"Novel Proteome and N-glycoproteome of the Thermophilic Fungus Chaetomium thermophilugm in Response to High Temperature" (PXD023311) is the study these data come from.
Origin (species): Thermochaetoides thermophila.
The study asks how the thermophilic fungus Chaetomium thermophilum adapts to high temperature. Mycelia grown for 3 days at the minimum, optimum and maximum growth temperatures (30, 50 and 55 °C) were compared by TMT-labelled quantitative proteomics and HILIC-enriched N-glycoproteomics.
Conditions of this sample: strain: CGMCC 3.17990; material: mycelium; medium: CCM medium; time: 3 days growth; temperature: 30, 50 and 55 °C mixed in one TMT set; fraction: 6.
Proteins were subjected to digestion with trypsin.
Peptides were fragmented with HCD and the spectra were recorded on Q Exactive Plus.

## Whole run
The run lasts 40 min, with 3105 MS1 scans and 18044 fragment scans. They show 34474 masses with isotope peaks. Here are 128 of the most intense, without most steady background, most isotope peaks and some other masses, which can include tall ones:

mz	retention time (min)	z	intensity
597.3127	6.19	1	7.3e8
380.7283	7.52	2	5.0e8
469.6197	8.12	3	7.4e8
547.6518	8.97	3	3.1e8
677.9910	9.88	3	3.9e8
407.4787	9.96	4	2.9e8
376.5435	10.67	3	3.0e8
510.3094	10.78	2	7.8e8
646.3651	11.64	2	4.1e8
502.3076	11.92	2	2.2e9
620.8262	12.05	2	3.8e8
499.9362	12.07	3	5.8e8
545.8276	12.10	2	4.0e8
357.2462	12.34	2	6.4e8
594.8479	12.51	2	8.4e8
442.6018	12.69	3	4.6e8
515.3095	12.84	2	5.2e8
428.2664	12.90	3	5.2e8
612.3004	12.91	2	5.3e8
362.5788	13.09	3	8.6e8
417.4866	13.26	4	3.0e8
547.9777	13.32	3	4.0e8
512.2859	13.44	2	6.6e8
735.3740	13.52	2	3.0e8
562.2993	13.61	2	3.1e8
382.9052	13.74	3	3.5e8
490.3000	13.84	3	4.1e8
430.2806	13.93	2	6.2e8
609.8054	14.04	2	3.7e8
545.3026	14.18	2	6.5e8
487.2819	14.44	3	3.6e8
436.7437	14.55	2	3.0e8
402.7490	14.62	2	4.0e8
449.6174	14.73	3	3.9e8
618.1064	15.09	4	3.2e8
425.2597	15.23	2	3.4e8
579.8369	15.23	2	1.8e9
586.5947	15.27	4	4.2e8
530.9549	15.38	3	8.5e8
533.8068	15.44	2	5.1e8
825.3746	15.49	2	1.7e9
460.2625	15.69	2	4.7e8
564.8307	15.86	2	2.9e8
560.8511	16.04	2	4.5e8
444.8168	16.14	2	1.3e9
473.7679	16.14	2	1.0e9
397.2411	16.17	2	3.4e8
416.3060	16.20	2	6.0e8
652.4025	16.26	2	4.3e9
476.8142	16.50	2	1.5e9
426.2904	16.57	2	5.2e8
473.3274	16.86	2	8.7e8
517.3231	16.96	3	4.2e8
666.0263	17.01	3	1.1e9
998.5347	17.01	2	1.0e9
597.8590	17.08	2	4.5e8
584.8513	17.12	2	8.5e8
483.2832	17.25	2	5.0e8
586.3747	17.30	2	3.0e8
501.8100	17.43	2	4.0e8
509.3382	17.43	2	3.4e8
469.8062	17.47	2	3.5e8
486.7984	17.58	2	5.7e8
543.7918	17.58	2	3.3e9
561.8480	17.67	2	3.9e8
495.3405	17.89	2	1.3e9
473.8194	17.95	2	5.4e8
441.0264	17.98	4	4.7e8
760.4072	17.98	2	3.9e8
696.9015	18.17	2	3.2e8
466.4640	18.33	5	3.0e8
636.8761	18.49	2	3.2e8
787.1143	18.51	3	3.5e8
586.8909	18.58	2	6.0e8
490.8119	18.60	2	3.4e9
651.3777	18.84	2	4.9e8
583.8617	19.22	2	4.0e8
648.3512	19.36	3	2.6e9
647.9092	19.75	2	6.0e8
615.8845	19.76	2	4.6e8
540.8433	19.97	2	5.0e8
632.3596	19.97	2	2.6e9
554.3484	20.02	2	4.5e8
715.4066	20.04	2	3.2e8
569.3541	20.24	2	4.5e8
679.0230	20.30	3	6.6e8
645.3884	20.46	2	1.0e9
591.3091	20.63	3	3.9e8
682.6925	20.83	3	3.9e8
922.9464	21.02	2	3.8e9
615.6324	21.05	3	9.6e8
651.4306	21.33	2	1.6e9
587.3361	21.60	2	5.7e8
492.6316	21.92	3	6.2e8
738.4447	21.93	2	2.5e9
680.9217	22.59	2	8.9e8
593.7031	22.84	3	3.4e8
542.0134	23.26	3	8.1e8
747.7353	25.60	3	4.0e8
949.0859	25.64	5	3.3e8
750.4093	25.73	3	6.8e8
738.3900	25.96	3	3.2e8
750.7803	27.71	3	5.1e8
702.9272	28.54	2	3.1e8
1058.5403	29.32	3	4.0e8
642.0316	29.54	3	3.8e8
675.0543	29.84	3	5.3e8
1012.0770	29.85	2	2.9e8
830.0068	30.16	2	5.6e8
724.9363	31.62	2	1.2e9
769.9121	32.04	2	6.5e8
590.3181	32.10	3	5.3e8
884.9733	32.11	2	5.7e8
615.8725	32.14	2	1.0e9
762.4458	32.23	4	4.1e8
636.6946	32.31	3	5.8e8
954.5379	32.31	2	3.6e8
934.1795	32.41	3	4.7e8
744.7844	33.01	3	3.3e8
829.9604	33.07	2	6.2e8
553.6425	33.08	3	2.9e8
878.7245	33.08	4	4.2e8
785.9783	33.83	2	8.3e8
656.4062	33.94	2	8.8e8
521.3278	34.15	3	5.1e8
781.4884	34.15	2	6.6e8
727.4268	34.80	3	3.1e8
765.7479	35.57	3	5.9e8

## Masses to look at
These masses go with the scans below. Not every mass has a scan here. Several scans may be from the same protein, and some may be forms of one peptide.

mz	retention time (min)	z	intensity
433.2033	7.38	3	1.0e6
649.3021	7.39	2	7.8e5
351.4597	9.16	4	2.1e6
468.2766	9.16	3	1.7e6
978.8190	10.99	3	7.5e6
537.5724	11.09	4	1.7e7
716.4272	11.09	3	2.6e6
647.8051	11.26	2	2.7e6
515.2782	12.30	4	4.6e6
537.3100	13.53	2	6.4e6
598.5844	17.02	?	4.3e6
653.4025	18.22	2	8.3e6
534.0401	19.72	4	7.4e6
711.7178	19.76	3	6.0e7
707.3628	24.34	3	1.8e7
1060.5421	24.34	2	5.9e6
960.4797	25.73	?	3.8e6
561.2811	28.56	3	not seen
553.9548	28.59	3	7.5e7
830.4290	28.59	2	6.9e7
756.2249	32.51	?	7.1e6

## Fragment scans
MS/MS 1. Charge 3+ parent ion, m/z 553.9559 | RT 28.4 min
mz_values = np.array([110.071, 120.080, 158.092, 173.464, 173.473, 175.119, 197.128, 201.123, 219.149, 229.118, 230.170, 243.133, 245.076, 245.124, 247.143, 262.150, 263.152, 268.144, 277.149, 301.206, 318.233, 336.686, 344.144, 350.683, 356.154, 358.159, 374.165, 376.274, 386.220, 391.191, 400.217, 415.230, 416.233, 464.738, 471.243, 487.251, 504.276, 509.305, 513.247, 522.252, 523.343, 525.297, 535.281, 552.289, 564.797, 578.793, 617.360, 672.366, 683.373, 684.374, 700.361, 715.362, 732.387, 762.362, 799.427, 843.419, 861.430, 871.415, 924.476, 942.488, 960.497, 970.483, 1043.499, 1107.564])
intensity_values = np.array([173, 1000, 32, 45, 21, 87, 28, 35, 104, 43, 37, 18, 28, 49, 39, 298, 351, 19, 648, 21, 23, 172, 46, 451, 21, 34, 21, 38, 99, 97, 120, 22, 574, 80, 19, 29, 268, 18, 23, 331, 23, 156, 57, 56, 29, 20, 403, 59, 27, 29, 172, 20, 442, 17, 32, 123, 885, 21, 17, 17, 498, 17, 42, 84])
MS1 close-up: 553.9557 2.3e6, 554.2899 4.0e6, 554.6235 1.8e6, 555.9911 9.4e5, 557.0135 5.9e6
Top candidate: (tmt)-ADHFVEDILESR
Match confidence: 0.99
Peak labels: Imm-H 110.07 | Imm-F 120.08 | y1-NH3 158.09 | y1 175.12 | int VE-CO 201.12 | int FV-CO 219.15 | int VE 229.12 | cleaved tag 230.17 | int LE 243.13 | int ED 245.08 | y2-NH3 245.12 | int FV 247.14 | y2 262.15 | b3-H2O++ 268.14 | b3++ 277.15 | b1 301.21 | int VED 344.14 | b4++ 350.68 | int EDI 358.16 | y3-NH3 374.17 | y3 391.19 | b5++ 400.22 | b2 416.23 | b6++ 464.74 | int EDIL 471.24 | y4-NH3 487.25 | y4 504.28 | b7-H2O++ 513.25 | b7++ 522.25 | a3 525.30 | b3-H2O 535.28 | b8++ 578.79 | y5 617.36 | a4 672.37 | b4 700.36 | y6-NH3 715.36 | y6 732.39 | b5 799.43 | y7-H2O 843.42 | y7 861.43 | y8-H2O 942.49 | y8 960.50 | b7 1043.50 | y9 1107.56

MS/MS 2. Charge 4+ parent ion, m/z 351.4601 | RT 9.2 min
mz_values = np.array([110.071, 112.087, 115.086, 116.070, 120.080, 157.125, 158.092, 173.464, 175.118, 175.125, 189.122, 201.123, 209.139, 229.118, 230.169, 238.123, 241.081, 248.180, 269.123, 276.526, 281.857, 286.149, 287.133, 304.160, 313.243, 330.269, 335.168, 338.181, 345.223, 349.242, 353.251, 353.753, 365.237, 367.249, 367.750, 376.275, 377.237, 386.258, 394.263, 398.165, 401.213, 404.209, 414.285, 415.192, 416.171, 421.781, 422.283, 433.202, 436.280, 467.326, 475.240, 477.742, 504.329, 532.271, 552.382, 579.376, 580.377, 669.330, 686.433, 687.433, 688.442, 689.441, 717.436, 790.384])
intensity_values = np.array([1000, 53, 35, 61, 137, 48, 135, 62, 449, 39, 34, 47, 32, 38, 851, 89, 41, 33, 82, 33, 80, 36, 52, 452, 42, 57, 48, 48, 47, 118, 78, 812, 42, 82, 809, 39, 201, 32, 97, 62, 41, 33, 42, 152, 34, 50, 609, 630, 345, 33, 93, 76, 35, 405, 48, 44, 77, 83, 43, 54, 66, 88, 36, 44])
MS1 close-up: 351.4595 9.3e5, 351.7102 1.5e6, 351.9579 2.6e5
Top candidate: (tmt)-FK(tmt)HVEER
Match confidence: 0.99
Peak labels: Imm-H 110.07 | Imm-R-NH3 112.09 | Imm-F 120.08 | y1-NH3 158.09 | y1 175.12 | int VE-CO 201.12 | int VE 229.12 | cleaved tag 230.17 | y2-H2O 286.15 | y2-NH3 287.13 | y2 304.16 | y5++ 335.17 | a1 349.24 | b2++ 367.75 | b1 377.24 | y3-H2O 415.19 | y3 433.20 | b3++ 436.28 | y4 532.27 | y5 669.33

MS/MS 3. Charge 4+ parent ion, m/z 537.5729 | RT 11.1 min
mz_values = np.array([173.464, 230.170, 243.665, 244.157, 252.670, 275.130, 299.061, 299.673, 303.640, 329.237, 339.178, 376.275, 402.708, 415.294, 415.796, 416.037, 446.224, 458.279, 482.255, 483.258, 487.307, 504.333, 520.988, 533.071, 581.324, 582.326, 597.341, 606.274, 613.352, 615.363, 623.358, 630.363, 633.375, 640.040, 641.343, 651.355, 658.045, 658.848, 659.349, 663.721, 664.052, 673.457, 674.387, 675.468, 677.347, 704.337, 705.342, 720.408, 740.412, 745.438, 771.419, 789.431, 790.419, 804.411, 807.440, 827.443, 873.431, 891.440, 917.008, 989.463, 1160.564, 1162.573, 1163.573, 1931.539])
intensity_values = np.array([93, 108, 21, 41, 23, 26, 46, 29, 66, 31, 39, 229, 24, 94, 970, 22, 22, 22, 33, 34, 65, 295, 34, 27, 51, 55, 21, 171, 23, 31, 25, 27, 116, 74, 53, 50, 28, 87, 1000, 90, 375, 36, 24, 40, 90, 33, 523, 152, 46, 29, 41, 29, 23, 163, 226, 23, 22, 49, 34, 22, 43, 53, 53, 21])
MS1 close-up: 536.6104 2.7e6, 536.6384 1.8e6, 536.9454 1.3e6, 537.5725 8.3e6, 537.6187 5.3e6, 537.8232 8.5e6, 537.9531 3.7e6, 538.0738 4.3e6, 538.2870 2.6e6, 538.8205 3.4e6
Top candidate: (tmt)-VEEK(tmt)EEDPK(tmt)K(tmt)
Match confidence: 0.95
Peak labels: cleaved tag 230.17 | b1 329.24 | y1 376.28 | y3++ 415.80 | b2 458.28 | y7+++ 520.99 | precursor-H2O++++ 533.07 | b7++ 659.35

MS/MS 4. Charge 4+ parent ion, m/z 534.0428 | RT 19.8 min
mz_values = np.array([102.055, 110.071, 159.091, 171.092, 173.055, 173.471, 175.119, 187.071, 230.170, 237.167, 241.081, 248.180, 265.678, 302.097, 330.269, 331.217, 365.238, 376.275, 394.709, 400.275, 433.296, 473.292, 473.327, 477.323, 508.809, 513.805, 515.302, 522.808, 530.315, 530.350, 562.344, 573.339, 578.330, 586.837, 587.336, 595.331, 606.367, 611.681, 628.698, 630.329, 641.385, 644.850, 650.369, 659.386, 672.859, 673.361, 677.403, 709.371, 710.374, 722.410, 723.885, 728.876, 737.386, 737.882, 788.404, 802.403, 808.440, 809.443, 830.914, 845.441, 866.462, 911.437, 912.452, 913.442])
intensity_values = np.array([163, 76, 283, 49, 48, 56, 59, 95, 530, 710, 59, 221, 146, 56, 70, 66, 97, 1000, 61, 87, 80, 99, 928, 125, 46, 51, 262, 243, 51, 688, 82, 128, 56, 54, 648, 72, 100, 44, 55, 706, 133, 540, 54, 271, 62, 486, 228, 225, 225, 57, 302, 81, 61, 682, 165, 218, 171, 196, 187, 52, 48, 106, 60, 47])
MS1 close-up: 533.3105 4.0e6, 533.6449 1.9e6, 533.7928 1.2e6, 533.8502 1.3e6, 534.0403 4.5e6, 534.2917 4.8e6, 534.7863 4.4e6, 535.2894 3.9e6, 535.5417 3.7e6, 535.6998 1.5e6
Top candidate: (tmt)-GLDDWK(tmt)DGEEGPK(tmt)
Match confidence: 0.90
Peak labels: Imm-E 102.06 | Imm-W 159.09 | int DG 173.06 | int GE 187.07 | cleaved tag 230.17 | y2++ 237.17 | y3++ 265.68 | int DGE 302.10 | y1 376.28 | b2 400.28 | int K(tmt)D 473.29 | y2 473.33 | b3 515.30 | int K(tmt)DG 530.32 | y3 530.35 | b6-H2O++ 578.33 | b6++ 587.34 | b4 630.33 | y4-H2O 641.39 | b7++ 644.85 | y8-H2O++ 650.37 | y4 659.39 | b8++ 673.36 | b9-H2O++ 728.88 | b9++ 737.88 | b10++ 802.40 | b11++ 830.91

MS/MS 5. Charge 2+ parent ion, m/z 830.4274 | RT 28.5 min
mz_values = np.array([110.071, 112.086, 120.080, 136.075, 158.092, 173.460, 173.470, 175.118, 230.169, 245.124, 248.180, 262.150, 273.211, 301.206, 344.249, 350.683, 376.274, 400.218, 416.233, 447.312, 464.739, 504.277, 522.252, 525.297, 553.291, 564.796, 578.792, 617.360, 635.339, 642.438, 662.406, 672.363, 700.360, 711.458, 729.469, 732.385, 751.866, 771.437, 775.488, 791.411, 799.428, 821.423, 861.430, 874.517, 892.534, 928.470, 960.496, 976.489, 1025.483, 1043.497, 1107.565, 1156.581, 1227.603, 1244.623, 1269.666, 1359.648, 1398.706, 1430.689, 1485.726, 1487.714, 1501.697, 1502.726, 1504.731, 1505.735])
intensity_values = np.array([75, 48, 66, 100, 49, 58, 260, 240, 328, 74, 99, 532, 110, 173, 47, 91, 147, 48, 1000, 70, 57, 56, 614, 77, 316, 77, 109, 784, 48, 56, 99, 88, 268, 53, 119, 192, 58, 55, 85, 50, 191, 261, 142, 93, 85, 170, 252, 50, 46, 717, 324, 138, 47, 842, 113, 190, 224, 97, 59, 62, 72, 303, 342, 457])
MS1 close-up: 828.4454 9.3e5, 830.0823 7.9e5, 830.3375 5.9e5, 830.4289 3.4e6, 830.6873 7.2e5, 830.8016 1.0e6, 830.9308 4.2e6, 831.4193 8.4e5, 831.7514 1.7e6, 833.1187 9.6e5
The same neutral mass as scan 1, at another charge and at about the same time. Recurring here: scan 1's y1, y2, y4, y5, y6, y7, y8 and y9.
Top candidate: (tmt)-ADHFVEDILESR
Match confidence: 0.99
Peak labels: Imm-H 110.07 | Imm-R-NH3 112.09 | Imm-F 120.08 | y1-NH3 158.09 | y1 175.12 | cleaved tag 230.17 | y2-NH3 245.12 | y2 262.15 | a1 273.21 | b1 301.21 | b2 416.23 | b6++ 464.74 | y4 504.28 | b7++ 522.25 | a3 525.30 | b3 553.29 | b8++ 578.79 | y5 617.36 | b9++ 635.34 | a4 672.36 | b4 700.36 | y6 732.39 | a5 771.44 | b5 799.43 | precursor-H2O++ 821.42 | y7 861.43 | b6 928.47 | y8 960.50 | b7-H2O 1025.48 | b7 1043.50 | y9 1107.57 | b8 1156.58 | y10-NH3 1227.60 | y10 1244.62 | b9 1269.67 | y11 1359.65 | b10 1398.71 | b11 1485.73

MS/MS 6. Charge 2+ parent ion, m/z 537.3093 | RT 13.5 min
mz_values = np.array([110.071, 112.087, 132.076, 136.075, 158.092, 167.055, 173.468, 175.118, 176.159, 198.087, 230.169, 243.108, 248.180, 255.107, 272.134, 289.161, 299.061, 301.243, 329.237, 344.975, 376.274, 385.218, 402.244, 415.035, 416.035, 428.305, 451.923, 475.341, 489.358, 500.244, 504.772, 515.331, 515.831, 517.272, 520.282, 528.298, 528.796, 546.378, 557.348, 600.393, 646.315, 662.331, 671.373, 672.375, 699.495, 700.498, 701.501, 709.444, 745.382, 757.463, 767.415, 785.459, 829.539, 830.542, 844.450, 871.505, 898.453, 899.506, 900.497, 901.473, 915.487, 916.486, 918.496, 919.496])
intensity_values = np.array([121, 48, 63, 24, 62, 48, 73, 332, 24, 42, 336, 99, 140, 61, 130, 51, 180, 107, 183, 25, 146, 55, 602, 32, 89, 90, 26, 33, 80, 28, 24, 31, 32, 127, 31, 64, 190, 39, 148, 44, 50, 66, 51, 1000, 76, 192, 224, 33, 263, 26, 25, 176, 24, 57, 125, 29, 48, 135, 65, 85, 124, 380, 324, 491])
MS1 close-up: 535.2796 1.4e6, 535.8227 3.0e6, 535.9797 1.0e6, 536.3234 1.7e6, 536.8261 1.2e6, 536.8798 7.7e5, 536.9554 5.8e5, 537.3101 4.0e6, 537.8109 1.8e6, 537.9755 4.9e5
Top candidate: (tmt)-VVEDINR
Match confidence: 0.99
Peak labels: Imm-R-NH3 112.09 | y1-NH3 158.09 | y1 175.12 | cleaved tag 230.17 | y2-NH3 272.13 | y2 289.16 | a1 301.24 | b1 329.24 | y3-NH3 385.22 | y3 402.24 | b2 428.31 | y4-NH3 500.24 | y4 517.27 | precursor-NH3++ 528.80 | b3 557.35 | y5 646.32 | b4 672.38 | y6 745.38 | a5 757.46 | b5 785.46 | a6 871.51 | b6 899.51

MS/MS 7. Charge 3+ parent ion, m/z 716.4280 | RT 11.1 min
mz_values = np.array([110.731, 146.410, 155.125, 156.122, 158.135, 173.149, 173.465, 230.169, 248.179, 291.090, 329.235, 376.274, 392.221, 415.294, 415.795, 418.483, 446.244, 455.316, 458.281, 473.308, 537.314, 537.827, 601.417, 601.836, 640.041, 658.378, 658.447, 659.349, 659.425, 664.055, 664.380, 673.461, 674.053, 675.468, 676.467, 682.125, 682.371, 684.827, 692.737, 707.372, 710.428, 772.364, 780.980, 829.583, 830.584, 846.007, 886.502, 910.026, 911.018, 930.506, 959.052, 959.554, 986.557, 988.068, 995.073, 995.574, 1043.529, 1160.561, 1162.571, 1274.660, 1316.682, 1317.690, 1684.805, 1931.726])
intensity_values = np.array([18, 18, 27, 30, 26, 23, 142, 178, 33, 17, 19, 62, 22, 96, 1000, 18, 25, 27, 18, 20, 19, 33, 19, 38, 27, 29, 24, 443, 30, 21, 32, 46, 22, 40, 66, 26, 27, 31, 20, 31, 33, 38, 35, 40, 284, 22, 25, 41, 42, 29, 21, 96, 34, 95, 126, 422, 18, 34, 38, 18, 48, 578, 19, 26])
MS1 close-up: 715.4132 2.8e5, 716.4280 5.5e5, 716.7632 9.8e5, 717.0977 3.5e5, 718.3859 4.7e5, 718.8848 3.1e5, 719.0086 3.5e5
Same neutral mass as scan 3, at another charge and at about the same time. Shared peaks include that scan's b1, b2, b7++, y1 and y3++.
Top candidate: (tmt)-VEEK(tmt)EEDPK(tmt)K(tmt)
Match confidence: 0.99
Peak labels: cleaved tag 230.17 | b1 329.24 | y1 376.27 | y3++ 415.80 | int PK(tmt) 455.32 | b2 458.28 | y4++ 473.31 | b5++ 537.31 | y5++ 537.83 | b6++ 601.84 | b7++ 659.35 | precursor-H2O+++ 710.43 | y7++ 780.98 | y3 830.58 | b9++ 886.50 | y9++ 910.03 | b7 1317.69

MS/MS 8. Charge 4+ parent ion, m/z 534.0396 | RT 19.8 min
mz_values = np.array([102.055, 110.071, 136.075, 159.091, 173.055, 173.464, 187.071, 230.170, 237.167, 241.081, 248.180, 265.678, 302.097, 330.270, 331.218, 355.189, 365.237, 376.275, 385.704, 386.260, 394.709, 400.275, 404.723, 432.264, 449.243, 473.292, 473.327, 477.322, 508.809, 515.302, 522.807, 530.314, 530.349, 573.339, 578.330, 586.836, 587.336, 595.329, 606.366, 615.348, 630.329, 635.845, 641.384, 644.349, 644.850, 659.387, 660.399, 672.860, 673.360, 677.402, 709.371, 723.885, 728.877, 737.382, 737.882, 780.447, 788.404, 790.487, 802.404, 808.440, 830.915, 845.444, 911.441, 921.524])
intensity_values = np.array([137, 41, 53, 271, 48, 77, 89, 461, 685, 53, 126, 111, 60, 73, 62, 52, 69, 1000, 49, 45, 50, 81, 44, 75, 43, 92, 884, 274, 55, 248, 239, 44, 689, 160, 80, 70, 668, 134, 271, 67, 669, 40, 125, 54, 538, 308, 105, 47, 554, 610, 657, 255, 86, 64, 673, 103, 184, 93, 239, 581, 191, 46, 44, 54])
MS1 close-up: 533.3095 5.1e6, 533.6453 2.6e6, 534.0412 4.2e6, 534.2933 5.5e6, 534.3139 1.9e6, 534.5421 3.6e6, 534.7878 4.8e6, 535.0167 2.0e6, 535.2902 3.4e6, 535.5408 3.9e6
Same precursor as scan 4 and at about the same time. Recurring here: scan 4's b10++, b11++, y1, y2, y2++, y3, y3++ and y4.
Top candidate: (tmt)-GLDDWK(tmt)DGEEGPK(tmt)
Match confidence: 0.99
Peak labels: Imm-E 102.06 | Imm-W 159.09 | int DG 173.06 | int GE 187.07 | cleaved tag 230.17 | y2++ 237.17 | y3++ 265.68 | int DGE 302.10 | y1 376.28 | b2 400.28 | int K(tmt)D 473.29 | y2 473.33 | b3 515.30 | int K(tmt)DG 530.31 | y3 530.35 | b6-H2O++ 578.33 | b6++ 587.34 | b4 630.33 | b7-H2O++ 635.85 | y4-H2O 641.38 | b7++ 644.85 | y4 659.39 | b8++ 673.36 | b9-H2O++ 728.88 | b9++ 737.88 | b10++ 802.40 | b11++ 830.92

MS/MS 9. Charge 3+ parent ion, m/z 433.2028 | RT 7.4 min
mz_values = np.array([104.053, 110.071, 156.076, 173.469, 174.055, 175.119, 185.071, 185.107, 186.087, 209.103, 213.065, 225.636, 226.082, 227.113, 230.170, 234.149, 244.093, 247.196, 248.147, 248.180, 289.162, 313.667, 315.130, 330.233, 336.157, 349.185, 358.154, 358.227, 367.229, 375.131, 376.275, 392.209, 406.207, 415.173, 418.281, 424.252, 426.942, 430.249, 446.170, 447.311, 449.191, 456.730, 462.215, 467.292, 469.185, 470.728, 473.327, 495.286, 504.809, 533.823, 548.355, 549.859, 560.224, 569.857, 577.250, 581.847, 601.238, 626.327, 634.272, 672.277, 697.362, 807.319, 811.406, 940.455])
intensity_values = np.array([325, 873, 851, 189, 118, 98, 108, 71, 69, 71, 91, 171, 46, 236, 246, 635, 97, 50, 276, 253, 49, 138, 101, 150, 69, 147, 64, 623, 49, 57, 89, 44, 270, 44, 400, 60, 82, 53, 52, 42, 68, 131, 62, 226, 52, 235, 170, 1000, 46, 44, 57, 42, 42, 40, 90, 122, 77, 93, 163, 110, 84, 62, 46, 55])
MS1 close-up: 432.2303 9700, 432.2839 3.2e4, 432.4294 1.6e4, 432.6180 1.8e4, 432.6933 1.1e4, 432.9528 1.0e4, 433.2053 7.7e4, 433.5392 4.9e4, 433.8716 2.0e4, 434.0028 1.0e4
Top candidate: (tmt)-QHMANEMAH
Match confidence: 0.99
Peak labels: Imm-M 104.05 | Imm-H 110.07 | y1 156.08 | int AN 186.09 | y2-H2O 209.10 | int NE-H2O 226.08 | y2 227.11 | cleaved tag 230.17 | int NE 244.09 | b2++ 248.15 | b3++ 313.67 | int ANE 315.13 | a1 330.23 | b4++ 349.19 | y3 358.15 | b1 358.23 | int NEM 375.13 | b5++ 406.21 | int MANE 446.17 | b6-NH3++ 462.22 | a2 467.29 | y4-H2O 469.19 | b6++ 470.73 | b2 495.29 | y5 601.24 | b3 626.33 | y6 672.28 | b4 697.36 | b5 811.41 | b6 940.46

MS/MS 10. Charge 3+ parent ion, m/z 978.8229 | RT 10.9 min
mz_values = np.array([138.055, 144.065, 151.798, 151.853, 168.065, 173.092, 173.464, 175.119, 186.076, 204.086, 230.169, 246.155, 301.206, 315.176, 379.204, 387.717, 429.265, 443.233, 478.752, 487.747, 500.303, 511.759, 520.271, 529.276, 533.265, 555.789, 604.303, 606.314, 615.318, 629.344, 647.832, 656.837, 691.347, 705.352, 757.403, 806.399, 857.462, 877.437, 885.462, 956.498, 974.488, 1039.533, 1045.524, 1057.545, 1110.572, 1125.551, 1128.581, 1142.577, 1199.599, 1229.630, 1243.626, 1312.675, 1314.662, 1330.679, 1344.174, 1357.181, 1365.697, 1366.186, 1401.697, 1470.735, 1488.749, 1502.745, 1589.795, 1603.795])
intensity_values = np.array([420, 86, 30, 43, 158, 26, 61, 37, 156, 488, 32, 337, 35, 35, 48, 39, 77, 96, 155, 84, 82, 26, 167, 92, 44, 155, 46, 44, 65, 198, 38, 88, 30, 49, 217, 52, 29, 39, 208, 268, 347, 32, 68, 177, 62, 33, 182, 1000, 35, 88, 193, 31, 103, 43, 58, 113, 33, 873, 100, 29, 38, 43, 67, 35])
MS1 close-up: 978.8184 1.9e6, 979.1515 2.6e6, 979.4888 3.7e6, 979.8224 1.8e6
Top candidate: (tmt)-AQAEQQATATTSATPAPATTATADAR with O-linked sugar of composition HexNAc1 (+203.079 Da); the site is not settled
Match confidence: 0.90
Peak labels: HexNAc fragment oxonium 138.06 | HexNAc fragment oxonium 144.07 | HexNAc-2H2O oxonium 168.07 | int AT 173.09 | y1 175.12 | HexNAc-H2O oxonium 186.08 | HexNAc oxonium 204.09 | cleaved tag 230.17 | y2 246.16 | b1 301.21 | b2 429.27 | y10++ 487.75 | b3 500.30 | y5 533.27 | y6 604.30 | b4 629.34 | y7 705.35 | b5 757.40 | y8 806.40 | a6 857.46 | y9 877.44 | b6 885.46 | b7 956.50 | y10 974.49 | b8-H2O 1039.53 | y11 1045.52 | b8 1057.55 | b9-H2O 1110.57 | y12-NH3 1125.55 | b9 1128.58 | y12 1142.58 | b10 1229.63 | y13 1243.63 | b11-H2O 1312.68 | y14 1314.66 | b11 1330.68 | Y0++ 1366.19 | y15 1401.70 | b13-H2O 1470.74 | b13 1488.75 | y16 1502.75 | b14 1589.80 | y17 1603.80

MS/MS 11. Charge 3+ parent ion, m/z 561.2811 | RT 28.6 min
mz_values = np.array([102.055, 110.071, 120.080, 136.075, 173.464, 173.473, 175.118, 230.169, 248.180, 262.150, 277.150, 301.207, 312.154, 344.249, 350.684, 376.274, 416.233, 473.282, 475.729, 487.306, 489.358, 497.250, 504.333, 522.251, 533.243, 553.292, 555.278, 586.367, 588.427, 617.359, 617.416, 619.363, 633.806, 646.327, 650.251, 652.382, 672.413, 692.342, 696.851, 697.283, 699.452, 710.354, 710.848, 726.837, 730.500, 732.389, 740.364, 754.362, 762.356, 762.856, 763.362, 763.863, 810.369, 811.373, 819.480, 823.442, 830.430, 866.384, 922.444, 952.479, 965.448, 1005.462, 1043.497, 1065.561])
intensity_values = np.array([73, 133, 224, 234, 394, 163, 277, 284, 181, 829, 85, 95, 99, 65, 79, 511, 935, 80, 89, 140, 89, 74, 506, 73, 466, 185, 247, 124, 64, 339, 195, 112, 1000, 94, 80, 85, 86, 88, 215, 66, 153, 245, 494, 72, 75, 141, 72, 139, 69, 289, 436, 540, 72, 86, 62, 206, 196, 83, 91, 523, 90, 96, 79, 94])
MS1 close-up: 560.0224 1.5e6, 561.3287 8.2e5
Compared with scan 1, this peptide measures about 21.98 Da heavier. Recurring here: scan 1's b1, b2, b3++, b4++, y1, y2, y5 and y6. Moved by the same mass, divided by the ion's charge: scan 1's b6++ to 475.73, b7++ to 533.24.
Top candidate: (tmt)-ADHFVEDILESR + a sodium ion in place of a proton (+21.982 Da) (site open)
Match confidence: 0.90
Peak labels: Imm-E 102.06 | Imm-H 110.07 | Imm-F 120.08 | y1 175.12 | cleaved tag 230.17 | y2 262.15 | b3++ 277.15 | b1 301.21 | b4++ 350.68 | b2 416.23 | b6++ 475.73 | b7++ 533.24 | b3 553.29 | precursor-H2O+++ 555.28 | y5 617.36 | y10++ 633.81 | b9++ 646.33 | b10++ 710.85 | y6 732.39 | b11++ 754.36 | y7-NH3 866.38 | y8-NH3 965.45

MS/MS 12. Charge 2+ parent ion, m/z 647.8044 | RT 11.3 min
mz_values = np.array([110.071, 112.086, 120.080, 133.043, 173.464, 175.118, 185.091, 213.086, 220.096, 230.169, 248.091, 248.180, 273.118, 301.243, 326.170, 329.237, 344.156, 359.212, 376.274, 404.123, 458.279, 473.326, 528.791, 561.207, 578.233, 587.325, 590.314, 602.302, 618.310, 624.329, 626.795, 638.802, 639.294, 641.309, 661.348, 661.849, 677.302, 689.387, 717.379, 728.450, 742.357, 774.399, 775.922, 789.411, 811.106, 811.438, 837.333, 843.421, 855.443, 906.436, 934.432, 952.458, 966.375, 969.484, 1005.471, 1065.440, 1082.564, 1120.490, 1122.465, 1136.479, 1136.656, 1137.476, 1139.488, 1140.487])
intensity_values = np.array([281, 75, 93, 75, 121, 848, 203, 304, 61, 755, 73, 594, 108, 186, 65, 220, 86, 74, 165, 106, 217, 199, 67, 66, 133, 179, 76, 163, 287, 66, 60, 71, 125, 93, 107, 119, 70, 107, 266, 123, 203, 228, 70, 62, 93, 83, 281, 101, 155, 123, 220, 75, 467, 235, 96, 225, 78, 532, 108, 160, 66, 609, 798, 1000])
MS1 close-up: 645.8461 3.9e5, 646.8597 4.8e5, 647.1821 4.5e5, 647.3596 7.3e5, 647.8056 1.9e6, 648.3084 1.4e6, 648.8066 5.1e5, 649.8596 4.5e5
Top candidate: (tmt)-VEC(cam)VGC(cam)ADR
Match confidence: 0.99
Peak labels: Imm-R-NH3 112.09 | Imm-C(cam) 133.04 | y1 175.12 | cleaved tag 230.17 | y2-NH3 273.12 | a1 301.24 | b1 329.24 | y3-NH3 344.16 | int GC(cam)AD 404.12 | b2 458.28 | y5-NH3 561.21 | y5 578.23 | a3 590.31 | b3 618.31 | precursor-H2O++ 638.80 | precursor-NH3++ 639.29 | y6 677.30 | a4 689.39 | b4 717.38 | b5 774.40 | y7 837.33 | a6 906.44 | b6 934.43 | y8 966.38 | b7 1005.47 | b8 1120.49

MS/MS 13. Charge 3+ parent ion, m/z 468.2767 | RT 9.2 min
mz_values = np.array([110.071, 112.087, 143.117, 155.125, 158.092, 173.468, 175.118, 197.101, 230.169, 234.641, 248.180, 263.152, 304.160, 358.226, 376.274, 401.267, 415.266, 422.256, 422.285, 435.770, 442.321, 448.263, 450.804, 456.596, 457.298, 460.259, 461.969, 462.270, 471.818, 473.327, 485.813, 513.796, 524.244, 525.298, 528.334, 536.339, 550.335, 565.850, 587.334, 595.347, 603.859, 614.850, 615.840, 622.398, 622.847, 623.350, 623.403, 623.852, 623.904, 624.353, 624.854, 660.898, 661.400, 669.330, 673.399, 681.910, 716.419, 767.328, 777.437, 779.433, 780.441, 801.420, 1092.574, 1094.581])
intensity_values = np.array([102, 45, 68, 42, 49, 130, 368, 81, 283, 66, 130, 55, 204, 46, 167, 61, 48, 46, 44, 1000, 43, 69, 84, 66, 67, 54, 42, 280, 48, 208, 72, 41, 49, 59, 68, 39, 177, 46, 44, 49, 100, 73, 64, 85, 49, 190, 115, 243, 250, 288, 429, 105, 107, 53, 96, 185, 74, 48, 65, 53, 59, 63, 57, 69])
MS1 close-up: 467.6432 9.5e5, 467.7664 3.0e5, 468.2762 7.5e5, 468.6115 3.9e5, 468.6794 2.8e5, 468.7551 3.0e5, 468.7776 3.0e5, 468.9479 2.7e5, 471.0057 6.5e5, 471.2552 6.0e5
Top candidate: (tmt)-FK(tmt)EHVER
Match confidence: 0.35
Not ruled out: (tmt)-FK(tmt)HVEER (0.25); something else (0.40)
Peak labels (first sequence): Imm-H 110.07 | Imm-R-NH3 112.09 | y1-NH3 158.09 | y1 175.12 | cleaved tag 230.17 | y2 304.16 | precursor-H2O+++ 462.27 | y6++ 513.80 | b5++ 550.34 | b6++ 614.85 | y5 669.33

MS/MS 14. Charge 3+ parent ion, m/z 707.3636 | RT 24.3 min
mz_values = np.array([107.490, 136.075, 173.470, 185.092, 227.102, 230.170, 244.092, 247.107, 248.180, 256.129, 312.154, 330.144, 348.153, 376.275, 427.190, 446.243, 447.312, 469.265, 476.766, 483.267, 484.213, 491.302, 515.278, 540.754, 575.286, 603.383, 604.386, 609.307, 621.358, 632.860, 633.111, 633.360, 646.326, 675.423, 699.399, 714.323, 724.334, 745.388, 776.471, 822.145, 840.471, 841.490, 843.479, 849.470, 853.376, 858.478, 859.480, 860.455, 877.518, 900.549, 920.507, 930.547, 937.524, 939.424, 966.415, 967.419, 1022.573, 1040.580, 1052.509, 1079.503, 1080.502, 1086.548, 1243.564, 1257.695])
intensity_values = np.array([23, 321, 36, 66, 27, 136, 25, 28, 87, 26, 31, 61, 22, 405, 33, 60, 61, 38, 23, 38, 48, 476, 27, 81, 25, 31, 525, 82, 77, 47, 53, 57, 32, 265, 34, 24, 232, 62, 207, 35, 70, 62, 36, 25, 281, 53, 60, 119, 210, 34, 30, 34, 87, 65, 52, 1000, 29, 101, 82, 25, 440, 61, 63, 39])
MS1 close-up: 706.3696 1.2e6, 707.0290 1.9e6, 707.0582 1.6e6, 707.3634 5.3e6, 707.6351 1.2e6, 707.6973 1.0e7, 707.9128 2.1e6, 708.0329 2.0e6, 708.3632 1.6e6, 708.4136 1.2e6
Top candidate: (tmt)-TDYDENIYTTAIDK(tmt)
Match confidence: 0.99
Peak labels: Imm-Y 136.08 | cleaved tag 230.17 | int EN 244.09 | y1 376.28 | b2 446.24 | y2 491.30 | y3 604.39 | b3 609.31 | y4 675.42 | b4 724.33 | y5 776.47 | b5 853.38 | y6 877.52 | a6 939.42 | b6 967.42 | y7-H2O 1022.57 | y7 1040.58 | a7 1052.51 | b7 1080.50 | b8 1243.56

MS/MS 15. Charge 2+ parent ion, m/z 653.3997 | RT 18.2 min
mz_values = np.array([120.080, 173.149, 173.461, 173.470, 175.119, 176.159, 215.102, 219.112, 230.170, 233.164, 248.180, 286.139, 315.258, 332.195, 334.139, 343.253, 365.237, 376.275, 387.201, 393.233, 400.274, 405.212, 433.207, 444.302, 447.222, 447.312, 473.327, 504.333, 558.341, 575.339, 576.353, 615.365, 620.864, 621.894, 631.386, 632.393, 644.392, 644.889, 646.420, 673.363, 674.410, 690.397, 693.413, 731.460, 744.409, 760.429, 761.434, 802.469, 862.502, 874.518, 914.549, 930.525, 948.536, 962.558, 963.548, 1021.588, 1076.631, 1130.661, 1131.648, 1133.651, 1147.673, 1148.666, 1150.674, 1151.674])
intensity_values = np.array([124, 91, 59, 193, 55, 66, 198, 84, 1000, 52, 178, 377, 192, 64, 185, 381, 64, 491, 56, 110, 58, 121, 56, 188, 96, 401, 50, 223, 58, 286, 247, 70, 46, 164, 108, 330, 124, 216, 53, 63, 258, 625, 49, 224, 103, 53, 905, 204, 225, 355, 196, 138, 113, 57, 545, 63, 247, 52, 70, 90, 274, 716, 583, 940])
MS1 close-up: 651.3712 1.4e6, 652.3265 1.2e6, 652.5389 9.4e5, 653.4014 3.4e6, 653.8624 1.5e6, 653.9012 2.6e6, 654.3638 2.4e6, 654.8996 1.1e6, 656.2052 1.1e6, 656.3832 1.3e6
Top candidate: (tmt)-LTMVQQK(tmt)
Match confidence: 0.99
Peak labels: cleaved tag 230.17 | a1 315.26 | b1 343.25 | y1 376.28 | b2 444.30 | y2 504.33 | b3 575.34 | y3-NH3 615.37 | y3 632.39 | precursor-H2O++ 644.39 | precursor-NH3++ 644.89 | b4 674.41 | y4 731.46 | b5 802.47 | y5 862.50 | b6 930.53 | y6 963.55

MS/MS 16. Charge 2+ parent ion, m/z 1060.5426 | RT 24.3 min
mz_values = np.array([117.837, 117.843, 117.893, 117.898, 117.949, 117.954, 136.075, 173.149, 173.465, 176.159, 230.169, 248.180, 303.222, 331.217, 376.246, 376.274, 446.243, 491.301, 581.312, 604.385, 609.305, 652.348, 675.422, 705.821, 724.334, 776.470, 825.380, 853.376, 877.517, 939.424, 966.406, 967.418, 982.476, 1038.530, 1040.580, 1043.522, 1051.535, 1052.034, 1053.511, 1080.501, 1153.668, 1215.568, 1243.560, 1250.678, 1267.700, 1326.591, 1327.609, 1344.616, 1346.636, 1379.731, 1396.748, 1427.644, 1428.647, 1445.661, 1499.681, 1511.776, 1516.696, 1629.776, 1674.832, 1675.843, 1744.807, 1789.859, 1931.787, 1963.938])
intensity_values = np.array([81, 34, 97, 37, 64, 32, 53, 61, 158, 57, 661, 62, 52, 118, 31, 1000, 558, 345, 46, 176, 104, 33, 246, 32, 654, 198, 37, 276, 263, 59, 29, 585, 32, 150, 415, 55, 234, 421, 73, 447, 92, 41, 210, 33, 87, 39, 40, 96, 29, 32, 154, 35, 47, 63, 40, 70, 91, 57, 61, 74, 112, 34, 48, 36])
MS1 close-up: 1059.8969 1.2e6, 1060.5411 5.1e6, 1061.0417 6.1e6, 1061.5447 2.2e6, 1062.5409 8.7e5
Same neutral mass as scan 14, at another charge and at about the same time. Recurring here: that scan's b8, y1, y2, y3, y4, y5, y6 and y7.
Top candidate: (tmt)-TDYDENIYTTAIDK(tmt)
Match confidence: 0.99
Peak labels: Imm-Y 136.08 | cleaved tag 230.17 | a1 303.22 | b1 331.22 | y1 376.27 | b2 446.24 | y2 491.30 | a3 581.31 | y3 604.39 | b3 609.31 | y4 675.42 | b4 724.33 | y5 776.47 | a5 825.38 | b5 853.38 | y6 877.52 | a6 939.42 | b6 967.42 | y7 1040.58 | precursor-H2O++ 1051.54 | precursor-NH3++ 1052.03 | b7 1080.50 | y8 1153.67 | a8 1215.57 | b8 1243.56 | y9-NH3 1250.68 | y9 1267.70 | b9-H2O 1326.59 | b9 1344.62 | y10-NH3 1379.73 | y10 1396.75 | b10-H2O 1427.64 | b10-H2O isotope 1428.65 | b10 1445.66 | b11-NH3 1499.68 | y11 1511.78 | b11 1516.70 | b12 1629.78 | y12 1674.83 | y12 isotope 1675.84 | b13 1744.81 | y13 1789.86

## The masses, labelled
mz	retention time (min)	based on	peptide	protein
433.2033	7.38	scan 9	(tmt)-QHMANEMAH	glycine--tRNA ligase (G0S4S3)
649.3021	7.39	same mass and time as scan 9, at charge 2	(tmt)-QHMANEMAH	glycine--tRNA ligase (G0S4S3)
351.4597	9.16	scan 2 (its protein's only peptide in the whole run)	(tmt)-FK(tmt)HVEER	COX assembly mitochondrial protein (G0SF29) (rests on one peptide)
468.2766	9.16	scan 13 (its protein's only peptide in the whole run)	(tmt)-FK(tmt)EHVER (only a guess)	GTPase-like protein (G0S9R9), if the peptide is right (rests on one peptide)
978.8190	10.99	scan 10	(tmt)-AQAEQQATATTSATPAPATTATADAR + O-linked sugar of composition HexNAc1 (+203.079 Da) (site open)	LsmAD domain-containing protein (G0S224)
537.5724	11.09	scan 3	(tmt)-VEEK(tmt)EEDPK(tmt)K(tmt)	glycine--tRNA ligase (G0S4S3)
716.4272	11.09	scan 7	(tmt)-VEEK(tmt)EEDPK(tmt)K(tmt)	glycine--tRNA ligase (G0S4S3)
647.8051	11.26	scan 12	(tmt)-VEC(cam)VGC(cam)ADR	glycine--tRNA ligase (G0S4S3)
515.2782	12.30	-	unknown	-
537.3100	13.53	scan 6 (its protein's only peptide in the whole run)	(tmt)-VVEDINR	O-acyltransferase (G0SHB7) (rests on one peptide)
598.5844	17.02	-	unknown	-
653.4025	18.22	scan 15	(tmt)-LTMVQQK(tmt)	LsmAD domain-containing protein (G0S224)
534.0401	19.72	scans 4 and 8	(tmt)-GLDDWK(tmt)DGEEGPK(tmt)	glutamate--tRNA ligase (G0S5P0)
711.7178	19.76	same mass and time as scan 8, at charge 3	(tmt)-GLDDWK(tmt)DGEEGPK(tmt)	glutamate--tRNA ligase (G0S5P0)
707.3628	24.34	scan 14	(tmt)-TDYDENIYTTAIDK(tmt)	LsmAD domain-containing protein (G0S224)
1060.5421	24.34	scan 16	(tmt)-TDYDENIYTTAIDK(tmt)	LsmAD domain-containing protein (G0S224)
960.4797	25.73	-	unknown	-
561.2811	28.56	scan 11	(tmt)-ADHFVEDILESR + a sodium ion in place of a proton (+21.982 Da) (site open)	glycine--tRNA ligase (G0S4S3)
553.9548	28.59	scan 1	(tmt)-ADHFVEDILESR	glycine--tRNA ligase (G0S4S3)
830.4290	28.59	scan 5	(tmt)-ADHFVEDILESR	glycine--tRNA ligase (G0S4S3)
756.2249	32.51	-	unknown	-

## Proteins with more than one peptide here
- Scans 1, 3, 5, 7, 9, 11 and 12: 4 peptides of glycine--tRNA ligase (CTHT_0023340, G0S4S3, Chaetomium thermophilum). These scans cover residues 108-119, 131-140, 355-363 and 380-388 of its 664 residues.
- Scans 10, 14, 15 and 16: 3 peptides of LsmAD domain-containing protein (CTHT_0015730, G0S224, Chaetomium thermophilum). These scans cover residues 116-122, 231-244 and 594-619 of its 1092 residues.